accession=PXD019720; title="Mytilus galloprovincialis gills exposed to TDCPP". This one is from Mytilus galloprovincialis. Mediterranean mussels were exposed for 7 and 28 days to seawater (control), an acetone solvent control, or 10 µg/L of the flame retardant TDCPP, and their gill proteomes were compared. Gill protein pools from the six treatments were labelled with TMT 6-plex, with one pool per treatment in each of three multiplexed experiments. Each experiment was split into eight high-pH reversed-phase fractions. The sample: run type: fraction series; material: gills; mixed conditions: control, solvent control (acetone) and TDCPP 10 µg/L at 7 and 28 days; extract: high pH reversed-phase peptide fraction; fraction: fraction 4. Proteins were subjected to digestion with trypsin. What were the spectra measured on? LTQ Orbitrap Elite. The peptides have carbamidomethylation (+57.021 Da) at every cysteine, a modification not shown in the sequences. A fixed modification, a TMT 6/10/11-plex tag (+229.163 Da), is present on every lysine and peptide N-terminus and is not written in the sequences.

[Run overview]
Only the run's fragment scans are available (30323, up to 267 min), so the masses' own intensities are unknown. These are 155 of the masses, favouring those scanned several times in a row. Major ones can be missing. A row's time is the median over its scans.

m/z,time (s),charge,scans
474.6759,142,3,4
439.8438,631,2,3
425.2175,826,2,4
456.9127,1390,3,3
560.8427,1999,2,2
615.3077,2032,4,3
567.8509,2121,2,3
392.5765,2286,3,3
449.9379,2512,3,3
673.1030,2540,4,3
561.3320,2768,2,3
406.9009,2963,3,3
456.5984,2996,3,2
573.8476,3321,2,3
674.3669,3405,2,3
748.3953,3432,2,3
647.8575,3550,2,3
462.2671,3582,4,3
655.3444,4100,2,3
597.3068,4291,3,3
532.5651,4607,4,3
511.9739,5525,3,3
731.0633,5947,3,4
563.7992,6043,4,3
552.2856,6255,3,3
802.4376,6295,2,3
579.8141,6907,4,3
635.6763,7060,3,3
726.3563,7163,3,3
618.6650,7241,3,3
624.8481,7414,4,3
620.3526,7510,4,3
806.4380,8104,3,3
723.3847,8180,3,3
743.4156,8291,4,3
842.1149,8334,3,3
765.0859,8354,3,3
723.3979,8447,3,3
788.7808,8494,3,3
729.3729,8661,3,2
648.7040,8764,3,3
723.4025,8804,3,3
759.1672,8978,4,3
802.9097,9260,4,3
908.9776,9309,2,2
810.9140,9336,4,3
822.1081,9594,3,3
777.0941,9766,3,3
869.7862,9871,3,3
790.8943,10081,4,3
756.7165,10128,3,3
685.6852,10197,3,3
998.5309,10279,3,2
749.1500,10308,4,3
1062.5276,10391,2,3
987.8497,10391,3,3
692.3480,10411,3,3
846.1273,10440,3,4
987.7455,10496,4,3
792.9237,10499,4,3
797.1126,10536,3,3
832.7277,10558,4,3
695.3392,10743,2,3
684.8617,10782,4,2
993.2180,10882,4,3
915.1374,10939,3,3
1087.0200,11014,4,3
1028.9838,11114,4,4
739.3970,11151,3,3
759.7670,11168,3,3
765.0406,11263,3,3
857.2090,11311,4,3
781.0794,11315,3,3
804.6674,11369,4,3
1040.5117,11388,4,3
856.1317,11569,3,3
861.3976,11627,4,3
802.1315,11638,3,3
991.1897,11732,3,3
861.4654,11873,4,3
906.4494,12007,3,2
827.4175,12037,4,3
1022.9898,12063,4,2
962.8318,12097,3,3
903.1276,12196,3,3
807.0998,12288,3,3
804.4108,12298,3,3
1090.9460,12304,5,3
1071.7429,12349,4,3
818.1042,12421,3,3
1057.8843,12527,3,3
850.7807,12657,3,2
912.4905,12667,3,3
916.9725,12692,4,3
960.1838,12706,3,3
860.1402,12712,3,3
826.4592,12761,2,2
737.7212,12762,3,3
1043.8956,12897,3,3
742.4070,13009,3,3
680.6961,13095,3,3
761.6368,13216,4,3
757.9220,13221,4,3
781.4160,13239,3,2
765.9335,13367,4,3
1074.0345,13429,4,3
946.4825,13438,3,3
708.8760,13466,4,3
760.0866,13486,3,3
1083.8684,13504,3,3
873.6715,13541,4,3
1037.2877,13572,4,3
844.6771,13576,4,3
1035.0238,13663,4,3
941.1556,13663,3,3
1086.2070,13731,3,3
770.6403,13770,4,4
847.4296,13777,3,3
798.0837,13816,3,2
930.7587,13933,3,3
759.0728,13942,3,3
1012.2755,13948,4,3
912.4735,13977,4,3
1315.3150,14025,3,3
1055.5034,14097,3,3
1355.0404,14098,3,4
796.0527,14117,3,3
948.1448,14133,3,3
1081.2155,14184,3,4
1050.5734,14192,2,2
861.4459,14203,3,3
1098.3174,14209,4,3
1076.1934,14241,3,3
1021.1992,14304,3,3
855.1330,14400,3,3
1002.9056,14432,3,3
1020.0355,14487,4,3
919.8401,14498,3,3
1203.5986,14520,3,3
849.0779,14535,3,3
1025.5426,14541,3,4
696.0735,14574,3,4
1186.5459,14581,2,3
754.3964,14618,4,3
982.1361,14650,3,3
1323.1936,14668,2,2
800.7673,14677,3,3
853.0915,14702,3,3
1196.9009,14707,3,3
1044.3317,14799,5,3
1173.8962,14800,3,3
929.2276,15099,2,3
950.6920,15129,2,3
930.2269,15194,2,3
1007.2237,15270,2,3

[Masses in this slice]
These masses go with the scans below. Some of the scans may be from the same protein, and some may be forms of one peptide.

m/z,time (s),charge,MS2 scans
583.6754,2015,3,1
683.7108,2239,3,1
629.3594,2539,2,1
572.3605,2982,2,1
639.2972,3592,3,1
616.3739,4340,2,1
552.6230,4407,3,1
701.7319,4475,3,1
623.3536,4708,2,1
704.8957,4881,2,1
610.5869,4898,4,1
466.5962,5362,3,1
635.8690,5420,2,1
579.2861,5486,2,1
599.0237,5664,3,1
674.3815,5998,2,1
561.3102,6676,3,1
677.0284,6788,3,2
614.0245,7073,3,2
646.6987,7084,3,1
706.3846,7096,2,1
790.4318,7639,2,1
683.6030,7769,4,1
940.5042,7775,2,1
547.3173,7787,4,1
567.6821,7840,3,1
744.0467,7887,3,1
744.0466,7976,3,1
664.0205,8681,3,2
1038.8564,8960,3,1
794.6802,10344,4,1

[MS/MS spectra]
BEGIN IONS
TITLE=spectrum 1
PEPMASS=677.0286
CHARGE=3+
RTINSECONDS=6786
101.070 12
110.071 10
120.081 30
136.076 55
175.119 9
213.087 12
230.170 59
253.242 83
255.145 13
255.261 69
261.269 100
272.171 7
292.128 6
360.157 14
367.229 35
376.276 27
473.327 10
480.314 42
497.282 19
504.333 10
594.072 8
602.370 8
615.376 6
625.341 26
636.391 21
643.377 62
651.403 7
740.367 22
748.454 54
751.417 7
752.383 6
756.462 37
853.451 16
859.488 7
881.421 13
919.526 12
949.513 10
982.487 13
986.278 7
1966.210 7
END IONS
Ion assignments: 101.07 is Q immonium | 110.07 is H immonium | 136.08 is Y immonium | 175.12 is y1 | 230.17 is cleaved tag | 255.15 is y2-NH3 | 272.17 is y2 | 367.23 is b1 | 480.31 is b2 | 497.28 is y5 | 615.38 is a3 | 625.34 is y6 | 643.38 is b3 | 740.37 is y7 | 756.46 is b4 | 853.45 is y8 | 919.53 is b5 | 982.49 is y9
Rank 1: HIYIYQELDQPGAPR, probability 99%

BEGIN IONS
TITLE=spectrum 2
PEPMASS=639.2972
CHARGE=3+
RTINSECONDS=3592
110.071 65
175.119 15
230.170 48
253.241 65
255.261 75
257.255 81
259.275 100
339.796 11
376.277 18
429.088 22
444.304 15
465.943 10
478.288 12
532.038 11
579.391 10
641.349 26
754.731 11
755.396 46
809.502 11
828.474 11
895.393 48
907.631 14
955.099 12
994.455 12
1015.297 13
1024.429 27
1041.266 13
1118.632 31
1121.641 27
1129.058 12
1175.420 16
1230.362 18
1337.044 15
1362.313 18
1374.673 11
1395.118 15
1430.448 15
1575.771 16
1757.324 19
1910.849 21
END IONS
Ion assignments: 110.07 is H immonium | 175.12 is y1 | 230.17 is cleaved tag | 478.29 is b2 | 641.35 is b3 | 755.40 is b4 | 895.39 is y7 | 1024.43 is y8
Rank 1: TFYNHEGQYNEER, probability 99%

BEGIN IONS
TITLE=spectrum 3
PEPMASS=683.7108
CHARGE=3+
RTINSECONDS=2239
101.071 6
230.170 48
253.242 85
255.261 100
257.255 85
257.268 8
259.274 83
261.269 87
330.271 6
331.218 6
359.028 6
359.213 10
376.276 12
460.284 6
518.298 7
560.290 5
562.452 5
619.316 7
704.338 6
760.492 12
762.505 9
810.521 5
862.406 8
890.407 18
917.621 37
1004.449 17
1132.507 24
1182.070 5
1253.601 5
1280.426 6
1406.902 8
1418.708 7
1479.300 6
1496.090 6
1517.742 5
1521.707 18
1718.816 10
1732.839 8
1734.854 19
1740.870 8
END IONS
Ion assignments: 101.07 is Q immonium | 230.17 is cleaved tag | 331.22 is a1 | 359.21 is b1 | 376.28 is y1 | 560.29 is b3 | 704.34 is b5 | 862.41 is a7 | 890.41 is b7 | 917.62 is y4 | 1004.45 is b8 | 1132.51 is b9
Rank 1: ENSSGGENQPSKK, probability 99%

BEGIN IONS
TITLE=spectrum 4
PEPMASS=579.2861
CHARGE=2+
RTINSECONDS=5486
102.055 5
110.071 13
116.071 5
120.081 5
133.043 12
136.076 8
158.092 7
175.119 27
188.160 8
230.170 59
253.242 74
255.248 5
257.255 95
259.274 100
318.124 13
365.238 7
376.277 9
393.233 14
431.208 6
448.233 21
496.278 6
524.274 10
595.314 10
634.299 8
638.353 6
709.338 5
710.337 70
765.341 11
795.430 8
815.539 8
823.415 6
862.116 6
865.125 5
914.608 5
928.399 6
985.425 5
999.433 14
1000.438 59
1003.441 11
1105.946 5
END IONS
Ion assignments: 133.04 is C(cam) immonium | 136.08 is Y immonium | 158.09 is y1-NH3 | 175.12 is y1 | 230.17 is cleaved tag | 318.12 is y2-NH3 | 365.24 is a1 | 393.23 is b1 | 431.21 is y3-NH3 | 448.23 is y3 | 496.28 is a2 | 524.27 is b2 | 595.31 is b3 | 634.30 is y5 | 710.34 is b4 | 765.34 is y6 | 795.43 is a5 | 823.42 is b5
Rank 1: YMADLCR, probability 99%

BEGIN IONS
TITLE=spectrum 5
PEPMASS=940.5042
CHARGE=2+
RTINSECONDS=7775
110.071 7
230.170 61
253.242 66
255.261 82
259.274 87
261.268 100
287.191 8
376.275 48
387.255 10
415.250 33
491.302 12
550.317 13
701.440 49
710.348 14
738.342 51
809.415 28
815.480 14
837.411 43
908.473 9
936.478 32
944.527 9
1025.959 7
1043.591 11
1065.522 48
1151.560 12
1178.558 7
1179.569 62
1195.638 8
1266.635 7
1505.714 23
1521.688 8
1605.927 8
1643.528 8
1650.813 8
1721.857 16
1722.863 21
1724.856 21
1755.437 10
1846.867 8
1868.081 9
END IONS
Ion assignments: 230.17 is cleaved tag | 287.19 is b1 | 376.28 is y1 | 387.26 is a2 | 415.25 is b2 | 491.30 is y2 | 550.32 is a3 | 701.44 is y4 | 710.35 is a4 | 738.34 is b4 | 809.42 is a5 | 815.48 is y5 | 837.41 is b5 | 936.48 is b6 | 944.53 is y6 | 1043.59 is y7 | 1065.52 is b7 | 1179.57 is b8
Rank 1: GQYCVVENPLDK, probability 99%

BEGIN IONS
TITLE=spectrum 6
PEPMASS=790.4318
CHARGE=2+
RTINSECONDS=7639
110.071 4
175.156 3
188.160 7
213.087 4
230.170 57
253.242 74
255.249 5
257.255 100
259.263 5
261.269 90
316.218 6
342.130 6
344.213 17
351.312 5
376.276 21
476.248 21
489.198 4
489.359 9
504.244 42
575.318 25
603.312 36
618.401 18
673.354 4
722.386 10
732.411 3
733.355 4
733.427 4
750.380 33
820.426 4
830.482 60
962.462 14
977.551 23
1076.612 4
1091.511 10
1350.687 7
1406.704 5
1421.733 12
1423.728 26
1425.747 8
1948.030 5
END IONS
Ion assignments: 213.09 is int PD | 230.17 is cleaved tag | 316.22 is a1 | 342.13 is int PDE | 344.21 is b1 | 376.28 is y1 | 476.25 is a2 | 489.20 is int FPDE | 489.36 is y2 | 504.24 is b2 | 575.32 is a3 | 603.31 is b3 | 618.40 is y3 | 722.39 is a4 | 733.36 is b4-NH3 | 733.43 is y4 | 750.38 is b4 | 830.48 is y5 | 962.46 is b6 | 977.55 is y6 | 1076.61 is y7 | 1091.51 is b7
Rank 1: NCVFPDELK, probability 99%

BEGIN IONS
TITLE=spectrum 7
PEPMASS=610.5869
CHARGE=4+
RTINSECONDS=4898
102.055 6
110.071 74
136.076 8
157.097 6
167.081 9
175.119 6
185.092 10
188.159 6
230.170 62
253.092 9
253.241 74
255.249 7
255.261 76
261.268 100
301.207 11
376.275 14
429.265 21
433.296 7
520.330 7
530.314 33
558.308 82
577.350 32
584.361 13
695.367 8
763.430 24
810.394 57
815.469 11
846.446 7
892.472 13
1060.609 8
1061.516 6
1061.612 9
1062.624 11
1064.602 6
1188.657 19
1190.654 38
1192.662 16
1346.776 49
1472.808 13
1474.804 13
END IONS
Ion assignments: 102.06 is E immonium | 110.07 is H immonium | 157.10 is int PS-CO | 167.08 is int PS-H2O | 185.09 is int PS | 230.17 is cleaved tag | 253.09 is int HD | 301.21 is b1 | 376.28 is y1 | 429.27 is b2 | 433.30 is y2 | 520.33 is y3 | 530.31 is a3 | 558.31 is b3 | 577.35 is y4 | 584.36 is int PKE | 695.37 is b4 | 763.43 is y5 | 810.39 is b5 | 815.47 is y11++ | 892.47 is y6 | 1346.78 is y8
Rank 1: AQEHDPSVPKEWGSGK, probability 99%

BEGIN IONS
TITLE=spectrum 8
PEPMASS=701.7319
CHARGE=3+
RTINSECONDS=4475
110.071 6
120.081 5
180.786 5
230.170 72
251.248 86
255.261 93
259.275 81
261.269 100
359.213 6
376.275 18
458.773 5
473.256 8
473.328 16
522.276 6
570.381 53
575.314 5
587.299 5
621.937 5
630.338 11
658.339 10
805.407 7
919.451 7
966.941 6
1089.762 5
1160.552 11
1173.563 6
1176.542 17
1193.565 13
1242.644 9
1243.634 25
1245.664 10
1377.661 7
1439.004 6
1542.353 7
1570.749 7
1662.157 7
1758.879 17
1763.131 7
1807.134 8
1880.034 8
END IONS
Ion assignments: 120.08 is F immonium | 230.17 is cleaved tag | 359.21 is b1 | 376.28 is y1 | 473.26 is b2 | 473.33 is y2 | 570.38 is y3 | 587.30 is b3 | 630.34 is a4 | 658.34 is b4 | 805.41 is b5 | 919.45 is b6 | 1176.54 is b8
Rank 1: ENNAFNEQKPPK, probability 99%

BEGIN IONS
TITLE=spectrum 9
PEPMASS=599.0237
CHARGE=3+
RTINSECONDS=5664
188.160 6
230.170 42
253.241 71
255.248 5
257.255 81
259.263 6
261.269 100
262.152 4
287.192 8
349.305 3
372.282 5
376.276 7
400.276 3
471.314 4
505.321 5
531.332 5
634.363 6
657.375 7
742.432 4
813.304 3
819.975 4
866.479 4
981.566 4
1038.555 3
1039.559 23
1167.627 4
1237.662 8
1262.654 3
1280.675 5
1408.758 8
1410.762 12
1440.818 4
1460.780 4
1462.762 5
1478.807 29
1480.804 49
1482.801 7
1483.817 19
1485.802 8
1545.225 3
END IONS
Ion assignments: 230.17 is cleaved tag | 287.19 is b1 | 372.28 is a2 | 376.28 is y1 | 400.28 is b2 | 471.31 is b3 | 505.32 is y2 | 634.36 is y3 | 657.38 is b5
Rank 1: GIAGEFKEEK, probability 90%

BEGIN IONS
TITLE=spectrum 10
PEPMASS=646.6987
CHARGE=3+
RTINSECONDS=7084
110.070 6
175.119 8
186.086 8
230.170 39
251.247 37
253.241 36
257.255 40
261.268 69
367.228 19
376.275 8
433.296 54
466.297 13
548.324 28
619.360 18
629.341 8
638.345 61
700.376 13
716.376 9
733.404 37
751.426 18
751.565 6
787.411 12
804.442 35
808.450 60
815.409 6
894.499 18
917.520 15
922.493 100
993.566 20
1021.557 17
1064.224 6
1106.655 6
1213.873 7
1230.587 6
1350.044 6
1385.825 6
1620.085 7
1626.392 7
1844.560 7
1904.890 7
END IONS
Ion assignments: 110.07 is H immonium | 186.09 is int AN | 230.17 is cleaved tag | 367.23 is b1 | 376.28 is y1 | 433.30 is y2 | 466.30 is b2 | 548.32 is y3 | 619.36 is y4 | 638.35 is b4 | 716.38 is y5-NH3 | 733.40 is y5 | 751.43 is b5 | 787.41 is y6-NH3 | 804.44 is y6 | 808.45 is b6 | 894.50 is a7 | 917.52 is y7 | 922.49 is b7 | 993.57 is a8 | 1021.56 is b8
Rank 1: HVGDLGNVLANADGK, probability 99%

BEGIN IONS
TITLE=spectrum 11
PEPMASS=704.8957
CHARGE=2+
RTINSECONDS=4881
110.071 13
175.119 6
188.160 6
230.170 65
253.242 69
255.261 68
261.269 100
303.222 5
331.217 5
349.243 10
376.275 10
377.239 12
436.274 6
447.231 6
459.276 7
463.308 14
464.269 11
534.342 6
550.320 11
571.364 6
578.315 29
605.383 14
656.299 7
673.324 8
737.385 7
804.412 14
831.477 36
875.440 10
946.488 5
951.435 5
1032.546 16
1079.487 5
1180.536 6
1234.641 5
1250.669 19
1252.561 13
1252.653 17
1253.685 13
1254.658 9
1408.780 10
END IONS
Ion assignments: 230.17 is cleaved tag | 349.24 is a1 | 376.28 is y1 | 377.24 is b1 | 436.27 is a2 | 463.31 is y2 | 464.27 is b2 | 534.34 is y3 | 550.32 is a3 | 578.32 is b3 | 605.38 is y4 | 804.41 is b5 | 831.48 is y6 | 875.44 is b6 | 946.49 is b7 | 1032.55 is y8 | 1408.78 is precursor
Rank 1: FSNPEAASK, probability 99%

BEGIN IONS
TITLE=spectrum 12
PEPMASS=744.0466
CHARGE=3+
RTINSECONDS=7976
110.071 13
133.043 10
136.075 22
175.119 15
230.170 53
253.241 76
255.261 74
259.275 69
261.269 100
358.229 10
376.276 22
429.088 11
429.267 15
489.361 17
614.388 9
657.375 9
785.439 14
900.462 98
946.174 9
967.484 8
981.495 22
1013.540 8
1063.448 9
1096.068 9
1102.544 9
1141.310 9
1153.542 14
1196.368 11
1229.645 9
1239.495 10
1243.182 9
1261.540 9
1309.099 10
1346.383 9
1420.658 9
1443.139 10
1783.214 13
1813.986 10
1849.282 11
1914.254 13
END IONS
Ion assignments: 133.04 is C(cam) immonium | 136.08 is Y immonium | 230.17 is cleaved tag | 358.23 is b1 | 376.28 is y1 | 429.27 is b2 | 489.36 is y2 | 657.38 is b4 | 785.44 is b6 | 900.46 is b7 | 967.48 is y6 | 1013.54 is b8
Rank 1: QALN(+0.98)GADIYSGCCTLK, probability 98%

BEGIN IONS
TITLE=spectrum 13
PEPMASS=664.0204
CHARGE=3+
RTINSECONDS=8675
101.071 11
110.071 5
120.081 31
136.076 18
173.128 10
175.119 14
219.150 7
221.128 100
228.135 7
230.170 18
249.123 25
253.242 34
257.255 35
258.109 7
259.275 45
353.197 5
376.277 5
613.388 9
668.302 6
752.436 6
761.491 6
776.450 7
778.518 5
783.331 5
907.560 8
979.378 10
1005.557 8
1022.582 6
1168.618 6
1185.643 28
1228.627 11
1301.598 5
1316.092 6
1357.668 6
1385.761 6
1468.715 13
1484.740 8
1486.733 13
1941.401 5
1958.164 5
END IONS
Ion assignments: -
Rank 1: unknown

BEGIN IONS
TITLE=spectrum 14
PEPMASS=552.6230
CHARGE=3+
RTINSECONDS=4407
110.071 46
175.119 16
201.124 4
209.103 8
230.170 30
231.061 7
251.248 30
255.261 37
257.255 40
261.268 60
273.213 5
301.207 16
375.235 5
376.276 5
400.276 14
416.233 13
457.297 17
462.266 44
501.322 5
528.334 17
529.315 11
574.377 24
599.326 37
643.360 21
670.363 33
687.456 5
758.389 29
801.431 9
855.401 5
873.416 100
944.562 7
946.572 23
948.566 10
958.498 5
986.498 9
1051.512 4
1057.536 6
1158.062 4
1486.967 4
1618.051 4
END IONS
Ion assignments: 110.07 is H immonium | 175.12 is y1 | 201.12 is int SI | 209.10 is int AH | 230.17 is cleaved tag | 231.06 is int DD | 273.21 is a1 | 301.21 is b1 | 375.24 is y3 | 400.28 is b2 | 457.30 is b3 | 462.27 is y4 | 528.33 is b4 | 599.33 is y5 | 643.36 is b5 | 670.36 is y6 | 758.39 is b6 | 855.40 is b7-H2O | 873.42 is b7 | 958.50 is a8 | 986.50 is b8 | 1057.54 is b9
Rank 1: AVGADDDLAHSSIR, probability 99%

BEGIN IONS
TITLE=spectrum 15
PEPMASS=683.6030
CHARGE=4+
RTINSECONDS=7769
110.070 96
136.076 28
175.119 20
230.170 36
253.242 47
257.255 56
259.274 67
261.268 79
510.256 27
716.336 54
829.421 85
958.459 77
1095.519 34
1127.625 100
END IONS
Ion assignments: 110.07 is H immonium | 136.08 is Y immonium | 175.12 is y1 | 230.17 is cleaved tag | 510.26 is int PPLSD | 716.34 is y5 | 829.42 is y6 | 958.46 is y7 | 1095.52 is y8 | 1127.63 is b8
Rank 1: VREDGLLDPPLSDHEIYTNYR, probability 90%

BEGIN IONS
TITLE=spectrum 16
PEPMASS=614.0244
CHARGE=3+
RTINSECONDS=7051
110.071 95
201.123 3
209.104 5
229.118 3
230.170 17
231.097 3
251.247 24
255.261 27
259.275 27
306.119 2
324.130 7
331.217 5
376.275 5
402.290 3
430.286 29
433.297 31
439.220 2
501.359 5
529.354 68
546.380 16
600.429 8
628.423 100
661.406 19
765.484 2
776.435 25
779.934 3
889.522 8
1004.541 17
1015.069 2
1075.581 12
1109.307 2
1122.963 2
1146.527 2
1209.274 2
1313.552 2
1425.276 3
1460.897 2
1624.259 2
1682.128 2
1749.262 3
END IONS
Ion assignments: 110.07 is H immonium | 201.12 is int DI-CO | 209.10 is int HA | 229.12 is int DI | 230.17 is cleaved tag | 324.13 is int HAD | 331.22 is b1 | 376.28 is y1 | 402.29 is a2 | 430.29 is b2 | 433.30 is y2 | 501.36 is a3 | 529.35 is b3 | 546.38 is y3 | 600.43 is a4 | 628.42 is b4 | 661.41 is y4 | 765.48 is b5 | 776.44 is y5 | 889.52 is y6 | 1004.54 is y7 | 1075.58 is y8
Rank 1: TVVVHADIDDLGK, probability 99%

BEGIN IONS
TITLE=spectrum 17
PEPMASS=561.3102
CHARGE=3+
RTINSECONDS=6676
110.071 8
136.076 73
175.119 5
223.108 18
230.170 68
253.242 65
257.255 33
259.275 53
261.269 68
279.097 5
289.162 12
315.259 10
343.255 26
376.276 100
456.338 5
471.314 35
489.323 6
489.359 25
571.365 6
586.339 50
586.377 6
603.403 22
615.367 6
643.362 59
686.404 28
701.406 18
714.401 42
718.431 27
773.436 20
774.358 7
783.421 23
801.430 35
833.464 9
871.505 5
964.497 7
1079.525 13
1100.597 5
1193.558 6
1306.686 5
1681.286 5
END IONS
Ion assignments: 136.08 is Y immonium | 230.17 is cleaved tag | 279.10 is int YD | 315.26 is a1 | 343.26 is b1 | 376.28 is y1 | 471.31 is b2 | 489.36 is y2 | 586.34 is b3 | 586.38 is y3-NH3 | 603.40 is y3 | 615.37 is a4 | 643.36 is b4 | 686.40 is a5 | 701.41 is y4-NH3 | 714.40 is b5 | 718.43 is y4 | 773.44 is a6 | 783.42 is b6-H2O | 801.43 is b6 | 964.50 is b7 | 1079.53 is b8 | 1193.56 is b9
Rank 1: LQN(+0.98)GASYDNIK, probability 99%

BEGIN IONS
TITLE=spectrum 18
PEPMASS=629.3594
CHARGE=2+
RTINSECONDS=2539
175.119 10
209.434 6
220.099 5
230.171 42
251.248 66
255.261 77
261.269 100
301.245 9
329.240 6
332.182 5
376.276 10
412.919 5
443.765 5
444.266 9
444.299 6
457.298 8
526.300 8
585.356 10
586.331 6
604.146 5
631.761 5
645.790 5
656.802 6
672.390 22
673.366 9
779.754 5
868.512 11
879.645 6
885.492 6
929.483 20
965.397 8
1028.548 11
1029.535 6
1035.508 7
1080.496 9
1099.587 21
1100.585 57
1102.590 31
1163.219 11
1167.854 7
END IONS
Ion assignments: 175.12 is y1 | 230.17 is cleaved tag | 301.25 is a1 | 329.24 is b1 | 457.30 is b2 | 585.36 is b3 | 586.33 is y5 | 672.39 is b4 | 673.37 is y6 | 868.51 is b6 | 929.48 is y8
Rank 1: VQQSPVSQR, probability 99%

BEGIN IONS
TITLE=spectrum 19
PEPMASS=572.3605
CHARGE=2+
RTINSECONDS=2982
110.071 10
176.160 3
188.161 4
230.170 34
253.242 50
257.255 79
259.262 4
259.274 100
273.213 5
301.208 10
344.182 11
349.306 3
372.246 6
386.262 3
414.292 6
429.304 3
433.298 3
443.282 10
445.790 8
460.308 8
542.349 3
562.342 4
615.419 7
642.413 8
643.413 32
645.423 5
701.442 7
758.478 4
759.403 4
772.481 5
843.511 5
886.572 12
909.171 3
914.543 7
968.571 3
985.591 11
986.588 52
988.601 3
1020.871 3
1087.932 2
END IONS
Ion assignments: -
Rank 1: no peptide assigned

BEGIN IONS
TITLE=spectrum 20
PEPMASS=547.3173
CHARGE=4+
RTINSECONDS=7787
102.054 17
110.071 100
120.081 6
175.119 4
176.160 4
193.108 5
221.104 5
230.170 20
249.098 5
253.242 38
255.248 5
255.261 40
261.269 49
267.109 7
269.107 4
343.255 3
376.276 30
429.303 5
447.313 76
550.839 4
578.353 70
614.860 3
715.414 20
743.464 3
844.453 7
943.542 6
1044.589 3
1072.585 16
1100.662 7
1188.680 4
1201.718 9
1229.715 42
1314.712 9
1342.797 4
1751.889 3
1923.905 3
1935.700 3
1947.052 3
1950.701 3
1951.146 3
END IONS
Ion assignments: 102.05 is E immonium | 110.07 is H immonium | 230.17 is cleaved tag | 249.10 is int EH-H2O | 267.11 is int EH | 269.11 is int HM | 343.26 is b1 | 376.28 is y1 | 429.30 is y2-H2O | 447.31 is y2 | 550.84 is b6++ | 578.35 is y3 | 715.41 is y4 | 844.45 is y5 | 1100.66 is b6 | 1201.72 is a7 | 1229.72 is b7 | 1342.80 is b8
Rank 1: LKAEAEEIEHMAK, probability 99%

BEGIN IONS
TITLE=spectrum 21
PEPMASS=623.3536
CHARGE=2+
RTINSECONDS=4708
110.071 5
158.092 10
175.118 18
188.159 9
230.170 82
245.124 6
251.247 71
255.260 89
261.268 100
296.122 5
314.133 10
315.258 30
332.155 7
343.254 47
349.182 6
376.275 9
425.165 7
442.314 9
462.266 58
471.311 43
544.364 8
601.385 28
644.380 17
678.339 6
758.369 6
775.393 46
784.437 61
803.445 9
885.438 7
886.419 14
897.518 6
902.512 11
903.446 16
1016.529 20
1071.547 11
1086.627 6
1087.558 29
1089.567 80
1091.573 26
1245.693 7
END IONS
Ion assignments: 158.09 is y1-NH3 | 175.12 is y1 | 230.17 is cleaved tag | 245.12 is y2-NH3 | 296.12 is int PTD-H2O | 314.13 is int PTD | 315.26 is a1 | 332.16 is y3-NH3 | 343.25 is b1 | 349.18 is y3 | 462.27 is y4 | 471.31 is b2 | 678.34 is y6 | 758.37 is y7-NH3 | 775.39 is y7 | 784.44 is b5 | 885.44 is y8-H2O | 886.42 is y8-NH3 | 897.52 is b6 | 903.45 is y8 | 1245.69 is precursor
Rank 1: LQPTDISSR, probability 99%

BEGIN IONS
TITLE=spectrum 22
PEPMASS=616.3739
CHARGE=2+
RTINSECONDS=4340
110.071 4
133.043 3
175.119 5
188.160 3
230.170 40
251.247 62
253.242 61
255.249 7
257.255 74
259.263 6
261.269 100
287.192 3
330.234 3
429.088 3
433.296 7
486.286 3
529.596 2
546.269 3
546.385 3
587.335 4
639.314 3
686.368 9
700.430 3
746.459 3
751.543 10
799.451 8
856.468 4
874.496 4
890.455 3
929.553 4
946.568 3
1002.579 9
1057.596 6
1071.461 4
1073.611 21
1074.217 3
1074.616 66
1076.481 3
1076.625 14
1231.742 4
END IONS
Ion assignments: 230.17 is cleaved tag | 287.19 is b1 | 330.23 is a2 | 433.30 is y2 | 486.29 is b4 | 546.39 is y3 | 686.37 is b6 | 746.46 is y5 | 799.45 is b7 | 856.47 is b8 | 1231.74 is precursor
Rank 1: GAGAEALGK, probability 90%

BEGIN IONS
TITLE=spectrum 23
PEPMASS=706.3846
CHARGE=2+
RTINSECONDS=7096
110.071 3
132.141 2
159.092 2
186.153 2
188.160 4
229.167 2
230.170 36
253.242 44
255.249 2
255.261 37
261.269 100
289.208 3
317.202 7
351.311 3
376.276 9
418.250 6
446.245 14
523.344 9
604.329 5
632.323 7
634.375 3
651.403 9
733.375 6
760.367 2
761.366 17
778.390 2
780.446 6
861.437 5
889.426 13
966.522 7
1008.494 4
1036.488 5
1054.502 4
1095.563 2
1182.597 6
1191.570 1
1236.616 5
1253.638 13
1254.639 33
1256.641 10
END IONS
Ion assignments: 159.09 is W immonium | 230.17 is cleaved tag | 289.21 is a1 | 317.20 is b1 | 376.28 is y1 | 418.25 is a2 | 446.25 is b2 | 523.34 is y2 | 604.33 is a3 | 632.32 is b3 | 634.38 is y3-NH3 | 651.40 is y3 | 733.38 is a4 | 761.37 is b4 | 780.45 is y4 | 889.43 is b5 | 966.52 is y5 | 1008.49 is a6 | 1036.49 is b6 | 1095.56 is y6
Rank 1: SEWEQFK, probability 99%

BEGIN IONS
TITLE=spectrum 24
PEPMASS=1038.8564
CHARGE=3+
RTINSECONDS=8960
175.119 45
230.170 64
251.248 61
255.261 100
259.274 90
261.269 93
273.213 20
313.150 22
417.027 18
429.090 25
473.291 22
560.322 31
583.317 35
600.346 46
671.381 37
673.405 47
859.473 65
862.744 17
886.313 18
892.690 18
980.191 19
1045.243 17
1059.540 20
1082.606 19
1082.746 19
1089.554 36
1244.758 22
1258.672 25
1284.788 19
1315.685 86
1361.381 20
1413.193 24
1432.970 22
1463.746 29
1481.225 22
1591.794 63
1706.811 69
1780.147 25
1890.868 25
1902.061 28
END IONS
Ion assignments: 175.12 is y1 | 230.17 is cleaved tag | 273.21 is a1 | 313.15 is int PTN | 473.29 is b3 | 560.32 is b4 | 583.32 is y5-NH3 | 600.35 is y5 | 671.38 is y6 | 673.41 is b5 | 859.47 is b7 | 1089.55 is b9 | 1258.67 is y12 | 1315.69 is y13 | 1591.79 is y15 | 1706.81 is y16
Rank 1: AATSLADTEYRDEFGSLSSNVAPTNLR, probability 90%

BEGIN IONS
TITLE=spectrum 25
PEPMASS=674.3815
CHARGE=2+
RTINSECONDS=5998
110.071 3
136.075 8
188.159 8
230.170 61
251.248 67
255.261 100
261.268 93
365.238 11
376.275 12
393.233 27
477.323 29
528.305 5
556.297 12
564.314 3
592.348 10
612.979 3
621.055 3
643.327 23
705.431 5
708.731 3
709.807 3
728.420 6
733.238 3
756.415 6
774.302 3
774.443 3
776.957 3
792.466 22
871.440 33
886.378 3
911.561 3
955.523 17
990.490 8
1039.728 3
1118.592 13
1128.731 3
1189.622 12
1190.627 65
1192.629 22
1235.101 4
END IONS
Ion assignments: 136.08 is Y immonium | 230.17 is cleaved tag | 365.24 is a1 | 376.28 is y1 | 393.23 is b1 | 477.32 is y2 | 528.31 is a2 | 556.30 is b2 | 592.35 is y3 | 643.33 is b3 | 705.43 is y4 | 728.42 is a4 | 756.42 is b4 | 792.47 is y5 | 871.44 is b5 | 955.52 is y6
Rank 1: YYSIDTK, probability 99%

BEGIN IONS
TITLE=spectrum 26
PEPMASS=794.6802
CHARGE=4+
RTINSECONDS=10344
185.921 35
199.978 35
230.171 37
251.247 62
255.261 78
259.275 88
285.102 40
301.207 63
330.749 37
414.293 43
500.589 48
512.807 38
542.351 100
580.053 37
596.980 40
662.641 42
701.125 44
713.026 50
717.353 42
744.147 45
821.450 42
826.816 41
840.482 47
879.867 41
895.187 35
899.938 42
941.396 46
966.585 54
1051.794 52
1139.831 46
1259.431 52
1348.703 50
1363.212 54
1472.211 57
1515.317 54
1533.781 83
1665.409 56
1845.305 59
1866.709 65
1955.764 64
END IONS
Ion assignments: -
Rank 1: none found

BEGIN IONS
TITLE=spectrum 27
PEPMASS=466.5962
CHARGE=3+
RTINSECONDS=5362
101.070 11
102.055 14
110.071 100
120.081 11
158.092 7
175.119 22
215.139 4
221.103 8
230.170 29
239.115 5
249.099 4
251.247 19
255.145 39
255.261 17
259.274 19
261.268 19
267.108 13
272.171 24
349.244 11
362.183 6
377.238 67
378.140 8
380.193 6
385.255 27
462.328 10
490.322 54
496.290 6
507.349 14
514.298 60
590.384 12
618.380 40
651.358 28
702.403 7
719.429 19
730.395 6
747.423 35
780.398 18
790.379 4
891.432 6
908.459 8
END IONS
Ion assignments: 101.07 is Q immonium | 102.06 is E immonium | 110.07 is H immonium | 120.08 is F immonium | 158.09 is y1-NH3 | 175.12 is y1 | 230.17 is cleaved tag | 239.12 is int EH-CO | 249.10 is int EH-H2O | 255.15 is y2-NH3 | 267.11 is int EH | 272.17 is y2 | 349.24 is a1 | 362.18 is int HEL-H2O | 377.24 is b1 | 380.19 is int HEL | 385.26 is y3 | 462.33 is a2 | 490.32 is b2 | 496.29 is y4-H2O | 514.30 is y4 | 590.38 is a3 | 618.38 is b3 | 651.36 is y5 | 719.43 is a4 | 730.40 is b4-NH3 | 747.42 is b4 | 780.40 is y6 | 891.43 is y7-NH3 | 908.46 is y7
Rank 1: FLQEHELPR, probability 99%

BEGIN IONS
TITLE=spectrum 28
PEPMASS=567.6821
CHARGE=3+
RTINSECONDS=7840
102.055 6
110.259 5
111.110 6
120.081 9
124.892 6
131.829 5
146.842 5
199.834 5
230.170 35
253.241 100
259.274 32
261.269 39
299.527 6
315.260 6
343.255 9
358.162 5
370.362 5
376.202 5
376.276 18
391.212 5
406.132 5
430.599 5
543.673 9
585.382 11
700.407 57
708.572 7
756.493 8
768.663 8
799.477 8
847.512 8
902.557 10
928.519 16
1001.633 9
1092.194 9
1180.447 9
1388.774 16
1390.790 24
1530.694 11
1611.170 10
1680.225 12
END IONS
Ion assignments: 102.06 is E immonium | 230.17 is cleaved tag | 315.26 is a1 | 343.26 is b1 | 358.16 is int LED | 376.28 is y1 | 585.38 is b3 | 700.41 is b4 | 756.49 is y4-NH3 | 799.48 is b5 | 902.56 is y5 | 928.52 is b6 | 1001.63 is y6
Rank 1: LLEDVEQIRK, probability 99%

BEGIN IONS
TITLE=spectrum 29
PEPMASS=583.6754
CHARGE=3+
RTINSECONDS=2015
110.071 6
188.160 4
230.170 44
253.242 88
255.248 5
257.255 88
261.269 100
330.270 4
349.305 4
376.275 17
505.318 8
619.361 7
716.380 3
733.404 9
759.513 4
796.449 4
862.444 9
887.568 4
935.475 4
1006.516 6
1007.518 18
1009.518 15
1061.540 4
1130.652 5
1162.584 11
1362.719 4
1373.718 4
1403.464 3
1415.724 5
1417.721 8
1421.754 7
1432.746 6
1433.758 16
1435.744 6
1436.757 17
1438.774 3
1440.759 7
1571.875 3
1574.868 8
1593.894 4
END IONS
Ion assignments: 230.17 is cleaved tag | 376.28 is y1 | 505.32 is y2 | 619.36 is y3 | 716.38 is y4-NH3 | 733.40 is y4 | 759.51 is b3 | 862.44 is y5 | 887.57 is b4 | 1061.54 is y7 | 1130.65 is b6 | 1162.58 is y8
Rank 1: KTAQENNEK, probability 90%

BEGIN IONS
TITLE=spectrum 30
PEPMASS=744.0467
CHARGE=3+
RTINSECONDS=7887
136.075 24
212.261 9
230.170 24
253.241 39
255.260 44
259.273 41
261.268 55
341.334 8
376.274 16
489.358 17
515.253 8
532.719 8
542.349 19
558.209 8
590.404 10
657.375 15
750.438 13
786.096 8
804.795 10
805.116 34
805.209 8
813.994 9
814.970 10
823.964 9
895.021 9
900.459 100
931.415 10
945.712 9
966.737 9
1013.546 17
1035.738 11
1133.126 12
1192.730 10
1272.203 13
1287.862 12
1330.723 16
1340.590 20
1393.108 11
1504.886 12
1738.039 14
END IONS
The same precursor as scan 12. Shared peaks include scan 12's b4, b7, b8, y1 and y2.
Ion assignments: 136.08 is Y immonium | 230.17 is cleaved tag | 376.27 is y1 | 489.36 is y2 | 542.35 is b3 | 590.40 is y3 | 657.38 is b4 | 750.44 is y4 | 900.46 is b7 | 1013.55 is b8
Rank 1: QALN(+0.98)GADIYSGCCTLK, probability 99%

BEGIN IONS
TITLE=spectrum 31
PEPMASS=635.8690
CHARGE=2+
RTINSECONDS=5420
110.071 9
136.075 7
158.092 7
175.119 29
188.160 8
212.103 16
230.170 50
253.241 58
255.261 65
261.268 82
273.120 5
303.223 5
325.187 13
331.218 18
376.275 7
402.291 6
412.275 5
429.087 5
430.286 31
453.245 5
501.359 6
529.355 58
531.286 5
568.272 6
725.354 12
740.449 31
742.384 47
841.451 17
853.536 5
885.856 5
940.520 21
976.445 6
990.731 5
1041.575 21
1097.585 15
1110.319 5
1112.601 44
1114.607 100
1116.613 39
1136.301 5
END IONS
Ion assignments: 158.09 is y1-NH3 | 175.12 is y1 | 230.17 is cleaved tag | 273.12 is y2-NH3 | 303.22 is a1 | 325.19 is int PNL | 331.22 is b1 | 402.29 is a2 | 412.28 is b2-H2O | 430.29 is b2 | 453.25 is int PNLQ | 501.36 is a3 | 529.36 is b3 | 531.29 is y4 | 568.27 is int PNLQD | 725.35 is y6-NH3 | 740.45 is b5 | 742.38 is y6 | 841.45 is y7 | 853.54 is b6 | 940.52 is y8
Rank 1: TVVPNLQDR, probability 99%

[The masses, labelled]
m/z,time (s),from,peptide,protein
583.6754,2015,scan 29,KTAQENNEK,Dynactin 2 (A0A8B6GFK9)
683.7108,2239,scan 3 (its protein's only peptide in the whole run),ENSSGGENQPSKK,Aspartyl-tRNA synthetase (A0A8B6EB32) (rests on one peptide)
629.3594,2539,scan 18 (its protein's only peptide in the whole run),VQQSPVSQR,Peroxisomal membrane protein PEX14 (A0A8B6EVU8) (rests on one peptide)
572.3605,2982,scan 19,unknown,-
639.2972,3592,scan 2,TFYNHEGQYNEER,Uncharacterized protein (A0A8B6FGP2)
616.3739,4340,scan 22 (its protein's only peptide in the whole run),GAGAEALGK,Leucine-rich repeat-containing protein 45 (A0A8B6BX41) (rests on one peptide)
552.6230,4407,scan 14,AVGADDDLAHSSIR,Cysteine desulfurase (A0A8B6GZT3)
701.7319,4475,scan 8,ENNAFNEQKPPK,Uncharacterized protein (A0A8B6FGP2)
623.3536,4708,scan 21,LQPTDISSR,Uncharacterized protein (A0A8B6FGP2)
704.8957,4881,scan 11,FSNPEAASK,Heterogeneous nuclear ribonucleoprotein L (A0A8B6DVD9)
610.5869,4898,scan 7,AQEHDPSVPKEWGSGK,Uncharacterized protein (A0A8B6FGP2)
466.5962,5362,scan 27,FLQEHELPR,Uncharacterized protein (A0A8B6FGP2)
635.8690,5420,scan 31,TVVPNLQDR,Uncharacterized protein (A0A8B6FGP2)
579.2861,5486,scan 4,YMADLCR,Mab-21-like nucleotidyltransferase domain-containing protein (A0A8B6GA12)
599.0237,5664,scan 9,GIAGEFKEEK,Splicing factor U2AF subunit (A0A8B6BYF1)
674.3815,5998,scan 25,YYSIDTK,Alpha-galactosidase (A0A8B6FIB0)
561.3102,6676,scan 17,LQN(+0.98)GASYDNIK,Glyceraldehyde-3-phosphate dehydrogenase (A0A8B6DZ81)
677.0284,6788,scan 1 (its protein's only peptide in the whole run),HIYIYQELDQPGAPR,DNA helicase (A0A8B6G8E2) (rests on one peptide)
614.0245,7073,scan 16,TVVVHADIDDLGK,superoxide dismutase (A0A8B6HN15)
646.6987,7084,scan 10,HVGDLGNVLANADGK,superoxide dismutase (A0A8B6HN15)
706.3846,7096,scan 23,SEWEQFK,C-type lectin domain family 10 member A (A0A8B6F8K4)
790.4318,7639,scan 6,NCVFPDELK,Alpha-galactosidase (A0A8B6FIB0)
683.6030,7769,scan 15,VREDGLLDPPLSDHEIYTNYR,glutamate synthase (ferredoxin) (A0A8B6E3G0)
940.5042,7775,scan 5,GQYCVVENPLDK,Major vault protein (A0A8B6H5L2)
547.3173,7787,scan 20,LKAEAEEIEHMAK,Major vault protein (A0A8B6H5L2)
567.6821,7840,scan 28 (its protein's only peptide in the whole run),LLEDVEQIRK,Uncharacterized protein (A0A8B6HT71) (rests on one peptide)
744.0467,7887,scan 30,QALN(+0.98)GADIYSGCCTLK,Heterogeneous nuclear ribonucleoprotein L (A0A8B6DVD9)
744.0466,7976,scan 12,QALN(+0.98)GADIYSGCCTLK,Heterogeneous nuclear ribonucleoprotein L (A0A8B6DVD9)
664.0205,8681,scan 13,unknown,-
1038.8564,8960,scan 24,AATSLADTEYRDEFGSLSSNVAPTNLR,Uncharacterized protein (A0A8B6FGP2)
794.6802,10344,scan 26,unknown,-

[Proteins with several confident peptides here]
- Scans 2, 7, 8, 21, 24, 27 and 31: 7 peptides of Uncharacterized protein (MGAL_10B020840, A0A8B6FGP2). These scans cover residues 9-24, 187-195, 428-440, 531-539, 563-571, 661-672 and 703-729 of its 820 residues.
- Scans 5 and 20: 2 peptides of Major vault protein (MGAL_10B015705, A0A8B6H5L2). These scans cover residues 114-125 and 575-587 of its 684 residues.
- Scans 6 and 25: 2 peptides of Alpha-galactosidase (MGAL_10B030164, A0A8B6FIB0). These scans cover residues 23-31 and 111-117 of its 595 residues.
- Scans 10 and 16: 2 peptides of superoxide dismutase (MGAL_10B067307, A0A8B6HN15). These scans cover residues 105-119 and 141-153 of its 179 residues.
- Scans 11, 12 and 30: 2 peptides of Heterogeneous nuclear ribonucleoprotein L (MGAL_10B087621, A0A8B6DVD9). These scans cover residues 181-196 and 494-502 of its 628 residues.